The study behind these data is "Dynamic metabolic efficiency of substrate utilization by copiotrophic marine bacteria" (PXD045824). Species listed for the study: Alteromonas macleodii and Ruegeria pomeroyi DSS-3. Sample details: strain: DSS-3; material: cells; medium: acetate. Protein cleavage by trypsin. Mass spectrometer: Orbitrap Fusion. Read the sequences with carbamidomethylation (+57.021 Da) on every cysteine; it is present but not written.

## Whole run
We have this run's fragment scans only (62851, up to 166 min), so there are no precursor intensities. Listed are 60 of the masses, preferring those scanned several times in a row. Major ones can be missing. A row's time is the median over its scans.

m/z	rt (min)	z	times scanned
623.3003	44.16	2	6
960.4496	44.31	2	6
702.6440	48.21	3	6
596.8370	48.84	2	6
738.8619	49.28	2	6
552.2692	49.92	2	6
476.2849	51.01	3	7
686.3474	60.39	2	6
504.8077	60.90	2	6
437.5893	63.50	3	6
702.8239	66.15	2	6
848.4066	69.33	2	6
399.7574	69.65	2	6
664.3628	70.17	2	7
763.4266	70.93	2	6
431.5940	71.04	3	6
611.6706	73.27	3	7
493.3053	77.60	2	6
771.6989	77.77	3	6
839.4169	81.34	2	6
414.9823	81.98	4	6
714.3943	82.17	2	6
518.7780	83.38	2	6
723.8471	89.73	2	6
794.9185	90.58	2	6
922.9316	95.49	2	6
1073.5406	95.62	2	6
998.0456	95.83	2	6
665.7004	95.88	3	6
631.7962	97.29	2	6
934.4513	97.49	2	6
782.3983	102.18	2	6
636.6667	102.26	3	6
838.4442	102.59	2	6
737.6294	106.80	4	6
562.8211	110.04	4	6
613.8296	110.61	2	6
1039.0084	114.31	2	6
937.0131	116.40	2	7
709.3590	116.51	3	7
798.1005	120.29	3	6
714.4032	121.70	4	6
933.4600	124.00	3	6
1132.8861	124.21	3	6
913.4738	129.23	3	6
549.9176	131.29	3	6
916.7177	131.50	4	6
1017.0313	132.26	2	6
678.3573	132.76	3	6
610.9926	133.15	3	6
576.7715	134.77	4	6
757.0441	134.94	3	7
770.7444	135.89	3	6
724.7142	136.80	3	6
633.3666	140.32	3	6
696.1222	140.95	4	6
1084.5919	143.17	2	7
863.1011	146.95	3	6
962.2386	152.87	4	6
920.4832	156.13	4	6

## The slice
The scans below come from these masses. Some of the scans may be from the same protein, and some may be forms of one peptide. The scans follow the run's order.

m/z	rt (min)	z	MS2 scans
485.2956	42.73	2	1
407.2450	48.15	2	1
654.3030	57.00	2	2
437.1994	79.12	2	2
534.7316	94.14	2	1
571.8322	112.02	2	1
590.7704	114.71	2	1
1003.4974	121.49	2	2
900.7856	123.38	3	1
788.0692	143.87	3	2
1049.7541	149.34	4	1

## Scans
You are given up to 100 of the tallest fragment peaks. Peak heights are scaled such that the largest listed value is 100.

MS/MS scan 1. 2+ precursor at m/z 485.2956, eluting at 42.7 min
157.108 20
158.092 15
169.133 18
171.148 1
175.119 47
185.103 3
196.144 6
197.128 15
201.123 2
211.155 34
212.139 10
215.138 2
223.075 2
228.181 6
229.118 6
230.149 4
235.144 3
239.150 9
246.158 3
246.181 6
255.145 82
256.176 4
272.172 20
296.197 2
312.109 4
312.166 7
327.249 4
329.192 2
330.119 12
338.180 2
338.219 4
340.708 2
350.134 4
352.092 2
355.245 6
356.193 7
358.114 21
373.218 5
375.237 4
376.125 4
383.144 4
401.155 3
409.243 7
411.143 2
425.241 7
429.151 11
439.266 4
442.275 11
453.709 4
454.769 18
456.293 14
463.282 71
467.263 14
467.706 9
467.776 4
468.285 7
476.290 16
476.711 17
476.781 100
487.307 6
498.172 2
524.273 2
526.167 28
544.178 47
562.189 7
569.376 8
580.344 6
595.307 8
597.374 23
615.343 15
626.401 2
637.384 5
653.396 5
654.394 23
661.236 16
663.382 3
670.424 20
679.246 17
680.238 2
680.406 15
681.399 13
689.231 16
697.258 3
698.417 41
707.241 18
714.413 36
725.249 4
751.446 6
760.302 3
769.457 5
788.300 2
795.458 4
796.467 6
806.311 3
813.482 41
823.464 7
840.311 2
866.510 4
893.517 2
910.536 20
Potential peptides:
  RVVELTPR [almost certain, 99%]
Source protein: Transcriptional regulator, LuxR family (SPO1012, Q5LUP1)
Ion assignments:
m/z 157.108: y1-H2O
m/z 158.092: y1-NH3
m/z 175.119: y1
m/z 197.128: internal LT-H2O
m/z 201.123: internal VE-CO
m/z 215.138: internal LT
m/z 228.181: a2
m/z 229.118: internal VE
m/z 235.144: y4-NH3++
m/z 239.150: b2-NH3
m/z 255.145: y2-NH3
m/z 256.176: b2
m/z 272.172: y2
m/z 327.249: a3
m/z 338.219: b3-NH3
m/z 340.708: b6-H2O++
m/z 355.245: b3
m/z 356.193: y3-NH3
m/z 373.218: y3
m/z 467.263: b4-NH3
m/z 476.290: prec-H2O++
m/z 476.781: prec-NH3++
m/z 569.376: a5
m/z 580.344: b5-NH3
m/z 597.374: b5
m/z 615.343: y5
m/z 670.424: a6
m/z 680.406: b6-H2O
m/z 698.417: b6
m/z 714.413: y6
m/z 813.482: y7

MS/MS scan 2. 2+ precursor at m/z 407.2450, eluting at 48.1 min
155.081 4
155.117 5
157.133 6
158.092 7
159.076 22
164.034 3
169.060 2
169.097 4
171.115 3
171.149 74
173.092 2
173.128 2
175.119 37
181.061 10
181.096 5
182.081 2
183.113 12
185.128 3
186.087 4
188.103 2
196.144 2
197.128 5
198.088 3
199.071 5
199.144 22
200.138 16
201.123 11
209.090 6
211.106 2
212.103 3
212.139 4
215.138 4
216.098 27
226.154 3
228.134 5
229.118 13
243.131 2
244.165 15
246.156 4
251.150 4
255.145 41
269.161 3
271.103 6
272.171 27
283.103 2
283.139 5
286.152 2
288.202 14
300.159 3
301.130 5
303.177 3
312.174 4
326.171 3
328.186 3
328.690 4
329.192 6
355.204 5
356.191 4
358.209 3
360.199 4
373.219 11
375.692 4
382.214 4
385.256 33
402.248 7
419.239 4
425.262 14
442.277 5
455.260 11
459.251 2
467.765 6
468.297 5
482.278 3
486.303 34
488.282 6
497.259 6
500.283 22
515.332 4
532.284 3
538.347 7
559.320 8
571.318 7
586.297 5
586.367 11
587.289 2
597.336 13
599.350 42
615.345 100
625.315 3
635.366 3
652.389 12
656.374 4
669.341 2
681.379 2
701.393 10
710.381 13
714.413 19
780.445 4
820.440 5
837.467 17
Relative to scan 1, this peptide measures about 156.10 Da lighter. Shared peaks include scan 1's y1, y2, y3, y5 and y6. Moved by the same mass: that scan's b3 to 199.144 (b2 here).
Potential peptides:
  VVELTPR [almost certain, 99%]
Source protein: Transcriptional regulator, LuxR family (SPO1012, Q5LUP1)
Ion assignments:
m/z 158.092: y1-NH3
m/z 171.149: a2
m/z 175.119: y1
m/z 197.128: internal LT-H2O
m/z 199.144: b2
m/z 201.123: internal VE-CO
m/z 211.106: internal VE-H2O
m/z 215.138: internal LT
m/z 229.118: internal VE
m/z 243.131: internal EL
m/z 255.145: y2-NH3
m/z 272.171: y2
m/z 328.186: b3
m/z 355.204: y3-H2O
m/z 356.191: y3-NH3
m/z 373.219: y3
m/z 468.297: y4-H2O
m/z 486.303: y4
m/z 597.336: y5-H2O
m/z 615.345: y5
m/z 714.413: y6
Another precursor seems to contribute: SAEPGQNLHLR/3 at m/z 407.88, with b2 159.076, y2 288.202, y3 425.262, y4 538.347, y5 652.389, y6 780.445, y7 837.467

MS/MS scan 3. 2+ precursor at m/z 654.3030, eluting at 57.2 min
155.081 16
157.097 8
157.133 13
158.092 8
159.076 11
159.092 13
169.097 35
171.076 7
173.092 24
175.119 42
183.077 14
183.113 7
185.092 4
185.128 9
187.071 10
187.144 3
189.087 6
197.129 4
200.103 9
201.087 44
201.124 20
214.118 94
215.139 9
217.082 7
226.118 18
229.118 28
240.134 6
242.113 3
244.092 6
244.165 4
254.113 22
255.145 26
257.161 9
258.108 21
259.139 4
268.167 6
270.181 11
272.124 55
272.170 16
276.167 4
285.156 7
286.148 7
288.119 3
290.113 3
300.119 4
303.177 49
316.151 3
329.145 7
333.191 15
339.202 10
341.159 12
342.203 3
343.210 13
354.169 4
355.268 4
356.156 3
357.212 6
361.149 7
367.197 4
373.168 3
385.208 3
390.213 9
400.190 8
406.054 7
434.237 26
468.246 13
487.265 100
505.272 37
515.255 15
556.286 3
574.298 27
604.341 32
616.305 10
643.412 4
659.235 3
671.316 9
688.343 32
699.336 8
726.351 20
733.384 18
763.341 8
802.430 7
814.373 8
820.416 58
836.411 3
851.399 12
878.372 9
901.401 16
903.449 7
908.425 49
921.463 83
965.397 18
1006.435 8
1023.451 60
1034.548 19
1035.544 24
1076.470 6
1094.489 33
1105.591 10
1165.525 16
Potential peptides:
  AAAADGYNSPGWK [almost certain, 99%]
Source protein: DNA 3'-5' helicase (SPO1174, Q5LU84)
Ion assignments:
m/z 159.092: immonium W
m/z 214.118: b3
m/z 242.113: internal SPG
m/z 244.092: internal ADG
m/z 257.161: a4
m/z 258.108: internal AAD
m/z 285.156: b4
m/z 329.145: internal AAAD
m/z 333.191: y2
m/z 341.159: internal PGW
m/z 356.156: internal NSPG
m/z 390.213: y3
m/z 487.265: y4
m/z 556.286: y5-H2O
m/z 574.298: y5
m/z 671.316: y6-NH3
m/z 688.343: y6
m/z 851.399: y7
m/z 908.425: y8
m/z 1023.451: y9
m/z 1076.470: y10-H2O
m/z 1094.489: y10
m/z 1165.525: y11
Another precursor seems to contribute: EAALTSEVAGTTR/2 at m/z 653.34, with y1 175.119, b2 201.087, b3 272.124, y2 276.167, b4 385.208, y4 434.237, y5 505.272, y6 604.341, y7 733.384, y8 820.416, y9 921.463, y10 1034.548

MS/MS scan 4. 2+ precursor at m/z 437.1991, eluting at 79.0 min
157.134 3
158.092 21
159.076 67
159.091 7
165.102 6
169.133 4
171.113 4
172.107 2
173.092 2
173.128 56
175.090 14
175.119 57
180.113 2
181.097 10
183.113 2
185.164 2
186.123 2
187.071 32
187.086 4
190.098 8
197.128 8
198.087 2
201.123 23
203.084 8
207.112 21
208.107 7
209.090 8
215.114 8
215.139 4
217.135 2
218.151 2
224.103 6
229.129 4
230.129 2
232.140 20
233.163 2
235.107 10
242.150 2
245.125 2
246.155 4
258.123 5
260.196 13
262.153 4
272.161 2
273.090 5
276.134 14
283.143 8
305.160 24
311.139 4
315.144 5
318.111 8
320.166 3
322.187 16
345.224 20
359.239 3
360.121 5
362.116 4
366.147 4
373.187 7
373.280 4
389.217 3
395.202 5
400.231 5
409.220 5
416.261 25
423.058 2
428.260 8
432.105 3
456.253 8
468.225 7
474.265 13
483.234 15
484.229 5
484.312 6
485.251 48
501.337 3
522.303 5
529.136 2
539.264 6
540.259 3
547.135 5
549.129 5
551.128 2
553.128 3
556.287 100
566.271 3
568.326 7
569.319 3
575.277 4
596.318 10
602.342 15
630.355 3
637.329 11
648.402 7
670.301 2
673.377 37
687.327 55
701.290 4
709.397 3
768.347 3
Potential peptides:
  DAMAYFR [almost certain, 99%]
Source protein: DNA 3'-5' helicase (SPO1174, Q5LU84)
Ion assignments:
m/z 158.092: y1-NH3
m/z 159.076: a2
m/z 175.090: internal AM-CO
m/z 175.119: y1
m/z 187.071: b2
m/z 203.084: internal AM
m/z 207.112: internal AY-CO
m/z 235.107: internal AY
m/z 283.143: internal YF-CO
m/z 305.160: y2-NH3
m/z 311.139: internal YF
m/z 318.111: b3
m/z 322.187: y2
m/z 366.147: internal MAY
m/z 468.225: y3-NH3
m/z 485.251: y3
m/z 539.264: y4-NH3
m/z 556.287: y4
m/z 670.301: y5-NH3
m/z 687.327: y5
Another precursor seems to contribute: QPFQILK/2 at m/z 437.26, with y2 260.196, b3 373.187, y3 373.280, y4 501.337, y5 648.402

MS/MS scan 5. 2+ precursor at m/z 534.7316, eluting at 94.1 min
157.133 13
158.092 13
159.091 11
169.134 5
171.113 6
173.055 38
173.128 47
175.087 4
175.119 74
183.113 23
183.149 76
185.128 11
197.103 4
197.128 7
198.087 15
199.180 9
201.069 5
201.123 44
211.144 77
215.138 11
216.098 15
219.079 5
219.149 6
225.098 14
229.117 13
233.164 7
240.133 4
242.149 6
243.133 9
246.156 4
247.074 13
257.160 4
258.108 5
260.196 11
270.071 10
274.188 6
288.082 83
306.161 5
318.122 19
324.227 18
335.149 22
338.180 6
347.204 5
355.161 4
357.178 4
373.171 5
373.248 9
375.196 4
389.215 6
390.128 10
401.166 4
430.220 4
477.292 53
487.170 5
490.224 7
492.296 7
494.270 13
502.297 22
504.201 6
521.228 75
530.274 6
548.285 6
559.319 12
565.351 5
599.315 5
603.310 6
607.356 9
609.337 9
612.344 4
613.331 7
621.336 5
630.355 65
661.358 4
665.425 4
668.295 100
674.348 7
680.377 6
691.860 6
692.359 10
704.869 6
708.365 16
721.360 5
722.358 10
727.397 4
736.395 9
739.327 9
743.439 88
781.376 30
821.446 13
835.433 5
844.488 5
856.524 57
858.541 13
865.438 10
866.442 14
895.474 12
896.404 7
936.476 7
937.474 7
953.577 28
Potential peptides:
  DGDLFWCR [almost certain, 99%]
Source protein: Transcriptional regulator, LuxR family (SPO1012, Q5LUP1)
Ion assignments:
m/z 158.092: y1-NH3
m/z 159.091: immonium W
m/z 173.055: b2
m/z 175.119: y1
m/z 270.071: b3-H2O
m/z 288.082: b3
m/z 318.122: y2-NH3
m/z 335.149: y2
m/z 373.171: a4
m/z 401.166: b4
m/z 504.201: y3-NH3
m/z 521.228: y3
m/z 668.295: y4
m/z 781.376: y5
m/z 896.404: y6
Another precursor seems to contribute: IPLIQEVVR/2 at m/z 533.83, with b2 211.144, y2 274.188, b3 324.227, y4 502.297, y5 630.355, y6 743.439, y7 856.524, y8 953.577

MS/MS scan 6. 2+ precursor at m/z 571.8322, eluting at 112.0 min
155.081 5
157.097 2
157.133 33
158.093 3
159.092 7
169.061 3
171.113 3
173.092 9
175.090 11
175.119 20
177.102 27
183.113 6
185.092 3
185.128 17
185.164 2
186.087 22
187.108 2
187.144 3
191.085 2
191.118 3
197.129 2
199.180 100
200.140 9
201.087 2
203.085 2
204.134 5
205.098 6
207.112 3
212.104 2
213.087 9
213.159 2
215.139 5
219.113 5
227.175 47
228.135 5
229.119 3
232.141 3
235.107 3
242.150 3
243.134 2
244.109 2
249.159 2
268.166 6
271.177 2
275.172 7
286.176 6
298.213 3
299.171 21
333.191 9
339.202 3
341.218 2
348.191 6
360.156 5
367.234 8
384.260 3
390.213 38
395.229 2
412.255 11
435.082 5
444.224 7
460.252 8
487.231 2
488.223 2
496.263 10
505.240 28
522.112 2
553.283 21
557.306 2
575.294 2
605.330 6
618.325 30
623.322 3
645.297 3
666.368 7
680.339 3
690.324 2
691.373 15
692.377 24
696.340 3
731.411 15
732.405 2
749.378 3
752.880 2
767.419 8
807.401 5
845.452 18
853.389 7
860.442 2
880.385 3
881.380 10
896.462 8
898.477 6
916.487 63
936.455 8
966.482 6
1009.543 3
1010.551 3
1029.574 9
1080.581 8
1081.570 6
Potential peptides:
  LLANIIDGWK [almost certain, 99%]
Source protein: DNA 3'-5' helicase (SPO1174, Q5LU84)
Ion assignments:
m/z 157.133: internal LA-CO
m/z 158.093: internal AN-CO
m/z 159.092: immonium W
m/z 185.128: internal LA
m/z 186.087: internal AN
m/z 199.180: a2
m/z 200.140: internal NI-CO
m/z 227.175: b2
m/z 228.135: internal NI
m/z 229.119: internal ID
m/z 244.109: internal GW
m/z 298.213: b3
m/z 299.171: internal LAN
m/z 333.191: y2
m/z 341.218: internal NII
m/z 384.260: a4
m/z 390.213: y3
m/z 395.229: b4-NH3
m/z 412.255: b4
m/z 487.231: y4-H2O
m/z 505.240: y4
m/z 618.325: y5
m/z 731.411: y6
m/z 845.452: y7
m/z 898.477: y8-H2O
m/z 916.487: y8
m/z 1029.574: y9

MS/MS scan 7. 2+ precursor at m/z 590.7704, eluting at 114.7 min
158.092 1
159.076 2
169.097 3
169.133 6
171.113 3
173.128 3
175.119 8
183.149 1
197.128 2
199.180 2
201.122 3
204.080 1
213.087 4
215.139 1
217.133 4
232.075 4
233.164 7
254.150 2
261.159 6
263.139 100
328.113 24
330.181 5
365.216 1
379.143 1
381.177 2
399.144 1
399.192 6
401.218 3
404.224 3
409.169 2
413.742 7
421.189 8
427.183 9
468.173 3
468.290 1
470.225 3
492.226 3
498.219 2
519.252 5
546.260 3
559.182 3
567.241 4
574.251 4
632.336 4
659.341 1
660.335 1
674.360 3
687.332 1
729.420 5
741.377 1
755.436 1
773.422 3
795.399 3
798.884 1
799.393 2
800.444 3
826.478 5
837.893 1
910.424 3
Potential peptides:
  FLCAPDDVPF [highly likely, 90%]
Source protein: DNA 3'-5' helicase (SPO1174, Q5LU84)
Ion assignments:
m/z 169.097: internal AP
m/z 169.133: internal VP-CO
m/z 197.128: internal VP
m/z 204.080: internal CA-CO
m/z 213.087: internal PD
m/z 232.075: internal CA
m/z 233.164: a2
m/z 261.159: b2
m/z 263.139: y2
m/z 328.113: internal PDD
m/z 421.189: b3
m/z 427.183: internal PDDV
m/z 492.226: b4
m/z 574.251: y5-H2O

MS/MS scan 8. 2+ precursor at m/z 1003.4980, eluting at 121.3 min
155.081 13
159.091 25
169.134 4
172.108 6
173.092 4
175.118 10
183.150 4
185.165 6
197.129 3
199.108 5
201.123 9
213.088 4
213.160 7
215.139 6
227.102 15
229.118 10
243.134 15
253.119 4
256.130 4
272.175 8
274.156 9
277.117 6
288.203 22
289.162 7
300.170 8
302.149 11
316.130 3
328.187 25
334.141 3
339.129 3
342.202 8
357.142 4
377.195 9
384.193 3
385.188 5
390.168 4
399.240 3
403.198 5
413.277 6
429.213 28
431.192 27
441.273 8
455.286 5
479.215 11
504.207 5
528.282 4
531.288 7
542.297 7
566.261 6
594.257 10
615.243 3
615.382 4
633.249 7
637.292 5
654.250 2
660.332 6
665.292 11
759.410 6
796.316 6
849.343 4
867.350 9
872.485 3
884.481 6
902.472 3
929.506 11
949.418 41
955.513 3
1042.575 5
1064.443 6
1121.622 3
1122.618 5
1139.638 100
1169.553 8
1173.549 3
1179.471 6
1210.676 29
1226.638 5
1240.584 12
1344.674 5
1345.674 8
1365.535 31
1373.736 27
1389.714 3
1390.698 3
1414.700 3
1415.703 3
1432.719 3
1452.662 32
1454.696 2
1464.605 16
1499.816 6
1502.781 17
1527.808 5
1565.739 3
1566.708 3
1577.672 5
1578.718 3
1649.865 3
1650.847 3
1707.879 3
Potential peptides:
  SDPGFEYAPIGLVELENR [almost certain, 99%]
Source protein: Transcriptional regulator, LuxR family (SPO1012, Q5LUP1)
Ion assignments:
m/z 175.118: y1
m/z 289.162: y2
m/z 302.149: internal PGF
m/z 316.130: internal GFE-H2O
m/z 334.141: internal GFE
m/z 339.129: b4-H2O
m/z 342.202: internal LVE
m/z 357.142: b4
m/z 431.192: internal PGFE
m/z 455.286: internal LVEL
m/z 504.207: b5
m/z 531.288: y4
m/z 594.257: internal PGFEY
m/z 615.243: b6-H2O
m/z 633.249: b6
m/z 660.332: y5
m/z 665.292: internal PGFEYA
m/z 759.410: y6
m/z 796.316: b7
m/z 849.343: b8-H2O
m/z 867.350: b8
m/z 872.485: y7
m/z 902.472: y16++
m/z 929.506: y8
m/z 1042.575: y9
m/z 1121.622: y10-H2O
m/z 1122.618: y10-NH3
m/z 1139.638: y10
m/z 1210.676: y11
m/z 1373.736: y12
m/z 1502.781: y13
m/z 1649.865: y14

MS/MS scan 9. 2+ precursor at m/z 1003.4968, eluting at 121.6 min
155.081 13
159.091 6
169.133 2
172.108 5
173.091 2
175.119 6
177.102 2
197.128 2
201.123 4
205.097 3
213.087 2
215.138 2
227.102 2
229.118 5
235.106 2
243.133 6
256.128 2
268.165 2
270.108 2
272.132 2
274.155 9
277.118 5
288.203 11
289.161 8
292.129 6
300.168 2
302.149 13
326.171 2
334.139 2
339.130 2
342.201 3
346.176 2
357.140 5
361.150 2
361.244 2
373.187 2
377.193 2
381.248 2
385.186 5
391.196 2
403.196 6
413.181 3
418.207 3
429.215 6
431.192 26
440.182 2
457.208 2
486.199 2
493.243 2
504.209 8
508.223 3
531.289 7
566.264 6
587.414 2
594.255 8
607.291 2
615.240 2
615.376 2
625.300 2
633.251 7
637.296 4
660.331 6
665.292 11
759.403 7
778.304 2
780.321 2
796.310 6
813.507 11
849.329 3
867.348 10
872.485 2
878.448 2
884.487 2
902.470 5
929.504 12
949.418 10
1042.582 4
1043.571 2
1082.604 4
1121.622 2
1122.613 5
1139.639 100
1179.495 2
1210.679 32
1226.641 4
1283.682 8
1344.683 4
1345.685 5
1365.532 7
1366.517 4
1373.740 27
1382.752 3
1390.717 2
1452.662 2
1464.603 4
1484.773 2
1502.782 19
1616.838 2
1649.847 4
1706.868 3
Same precursor as scan 8 and at about the same time. Recurring here: that scan's y8, y9, y10, y11, y12, y13, y14 and y16++.
Potential peptides:
  SDPGFEYAPIGLVELENR [almost certain, 99%]
Source protein: Transcriptional regulator, LuxR family (SPO1012, Q5LUP1)
Ion assignments:
m/z 155.081: internal PG
m/z 175.119: y1
m/z 177.102: internal GF-CO
m/z 201.123: internal VE-CO
m/z 205.097: internal GF
m/z 213.087: internal DP
m/z 215.138: internal EL-CO
m/z 229.118: internal VE
m/z 235.106: internal YA
m/z 243.133: internal EL
m/z 268.165: internal PIG
m/z 270.108: internal DPG
m/z 272.132: y2-NH3
m/z 277.118: internal FE
m/z 289.161: y2
m/z 302.149: internal PGF
m/z 334.139: internal GFE
m/z 339.130: b4-H2O
m/z 342.201: internal LVE
m/z 357.140: b4
m/z 381.248: internal PIGL
m/z 418.207: y3
m/z 431.192: internal PGFE
m/z 440.182: internal FEY
m/z 486.199: b5-H2O
m/z 504.209: b5
m/z 531.289: y4
m/z 594.255: internal PGFEY
m/z 615.240: b6-H2O
m/z 633.251: b6
m/z 660.331: y5
m/z 665.292: internal PGFEYA
m/z 759.403: y6
m/z 778.304: b7-H2O
m/z 796.310: b7
m/z 867.348: b8
m/z 872.485: y7
m/z 902.470: y16++
m/z 929.504: y8
m/z 1042.582: y9
m/z 1121.622: y10-H2O
m/z 1122.613: y10-NH3
m/z 1139.639: y10
m/z 1210.679: y11
m/z 1373.740: y12
m/z 1484.773: y13-H2O
m/z 1502.782: y13
m/z 1649.847: y14
m/z 1706.868: y15

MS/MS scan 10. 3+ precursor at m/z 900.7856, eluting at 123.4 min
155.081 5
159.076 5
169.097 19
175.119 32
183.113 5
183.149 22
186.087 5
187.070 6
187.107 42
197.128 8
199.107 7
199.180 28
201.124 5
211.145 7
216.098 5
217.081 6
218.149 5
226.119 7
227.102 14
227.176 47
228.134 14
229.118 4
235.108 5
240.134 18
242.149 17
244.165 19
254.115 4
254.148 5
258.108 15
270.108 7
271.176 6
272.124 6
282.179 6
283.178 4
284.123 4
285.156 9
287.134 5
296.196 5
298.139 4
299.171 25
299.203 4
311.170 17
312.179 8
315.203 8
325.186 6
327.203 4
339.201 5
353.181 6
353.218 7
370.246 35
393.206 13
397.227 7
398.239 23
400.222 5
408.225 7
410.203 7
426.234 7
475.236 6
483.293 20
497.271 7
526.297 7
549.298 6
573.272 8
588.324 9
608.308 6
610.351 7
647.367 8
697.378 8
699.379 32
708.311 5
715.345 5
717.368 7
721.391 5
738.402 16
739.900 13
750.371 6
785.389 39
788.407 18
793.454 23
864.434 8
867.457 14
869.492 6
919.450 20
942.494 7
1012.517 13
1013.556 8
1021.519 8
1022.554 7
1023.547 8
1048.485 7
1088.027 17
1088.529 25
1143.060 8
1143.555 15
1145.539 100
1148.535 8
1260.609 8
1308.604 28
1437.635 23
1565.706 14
Potential peptides:
  AGLGVQPLSQALQEYPEMAELYHR [almost certain, 99%]
Source protein: Twin-arginine translocation pathway signal sequence domain protein (SPO1385, Q5LTM8)
Ion assignments:
m/z 175.119: y1
m/z 228.134: internal GLG
m/z 242.149: b3
m/z 271.176: a4
m/z 285.156: internal GVQ
m/z 287.134: internal SQA
m/z 299.171: b4
m/z 312.179: y2
m/z 325.186: internal VQP
m/z 327.203: internal GLGV
m/z 339.201: internal QPL
m/z 370.246: a5
m/z 398.239: b5
m/z 426.234: internal QPLS
m/z 475.236: y3
m/z 497.271: internal PLSQA
m/z 526.297: b6
m/z 573.272: y9++
m/z 588.324: y4
m/z 610.351: internal PLSQAL
m/z 717.368: y5
m/z 788.407: y6
m/z 919.450: y7
m/z 1022.554: b11
m/z 1048.485: y8
m/z 1088.027: y18++
m/z 1088.529: y18++ iso1
m/z 1143.060: y19-H2O++
m/z 1143.555: y19-NH3++
m/z 1145.539: y9
m/z 1308.604: y10
m/z 1437.635: y11
m/z 1565.706: y12

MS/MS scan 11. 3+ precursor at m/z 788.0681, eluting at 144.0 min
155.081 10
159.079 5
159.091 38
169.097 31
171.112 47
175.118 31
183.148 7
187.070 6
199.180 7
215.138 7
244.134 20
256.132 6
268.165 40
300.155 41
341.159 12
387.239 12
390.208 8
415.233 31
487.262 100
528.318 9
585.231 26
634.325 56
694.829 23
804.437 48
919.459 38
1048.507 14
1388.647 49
Potential peptides:
  GLEFPAVFLPGWEDGLFPSQR [almost certain, 99%]
Source protein: DNA 3'-5' helicase (SPO1174, Q5LU84)
Ion assignments:
m/z 155.081: internal PG
m/z 159.091: immonium W
m/z 169.097: internal PA
m/z 171.112: b2
m/z 175.118: y1
m/z 244.134: y4++
m/z 268.165: internal PAV
m/z 300.155: b3
m/z 341.159: internal PGW
m/z 390.208: y3
m/z 415.233: internal FPAV
m/z 487.262: y4
m/z 528.318: internal PAVFL
m/z 585.231: internal PGWED
m/z 634.325: y5
m/z 694.829: y12++
m/z 804.437: y7
m/z 919.459: y8
m/z 1048.507: y9
m/z 1388.647: y12

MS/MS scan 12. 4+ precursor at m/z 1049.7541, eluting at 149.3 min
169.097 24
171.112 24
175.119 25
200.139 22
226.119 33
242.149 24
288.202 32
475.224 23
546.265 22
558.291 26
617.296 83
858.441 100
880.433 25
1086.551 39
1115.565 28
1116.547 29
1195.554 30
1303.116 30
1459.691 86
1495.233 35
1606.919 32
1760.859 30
Potential peptides: unknown

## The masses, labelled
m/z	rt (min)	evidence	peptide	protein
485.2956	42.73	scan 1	RVVELTPR	Transcriptional regulator, LuxR family (Q5LUP1)
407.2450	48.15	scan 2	VVELTPR	Transcriptional regulator, LuxR family (Q5LUP1)
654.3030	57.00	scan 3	AAAADGYNSPGWK	DNA 3'-5' helicase (Q5LU84)
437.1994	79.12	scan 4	DAMAYFR	DNA 3'-5' helicase (Q5LU84)
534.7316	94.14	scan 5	DGDLFWCR	Transcriptional regulator, LuxR family (Q5LUP1)
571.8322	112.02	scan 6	LLANIIDGWK	DNA 3'-5' helicase (Q5LU84)
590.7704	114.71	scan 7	FLCAPDDVPF	DNA 3'-5' helicase (Q5LU84)
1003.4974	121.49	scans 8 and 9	SDPGFEYAPIGLVELENR	Transcriptional regulator, LuxR family (Q5LUP1)
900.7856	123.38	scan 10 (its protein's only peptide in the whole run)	AGLGVQPLSQALQEYPEMAELYHR	Twin-arginine translocation pathway signal sequence domain protein (Q5LTM8) (rests on one peptide)
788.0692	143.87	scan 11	GLEFPAVFLPGWEDGLFPSQR	DNA 3'-5' helicase (Q5LU84)
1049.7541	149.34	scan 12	not assigned	-

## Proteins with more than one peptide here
- Scans 1, 2, 5, 8 and 9: 4 peptides of Transcriptional regulator, LuxR family (SPO1012, Q5LUP1). These scans cover residues 2-19, 81-88 and 115-122 of its 178 residues.
- Scans 3, 4, 6, 7 and 11: 5 peptides of DNA 3'-5' helicase (SPO1174, Q5LU84). These scans cover residues 163-172, 418-424, 606-626, 707-719 and 789-798 of its 798 residues.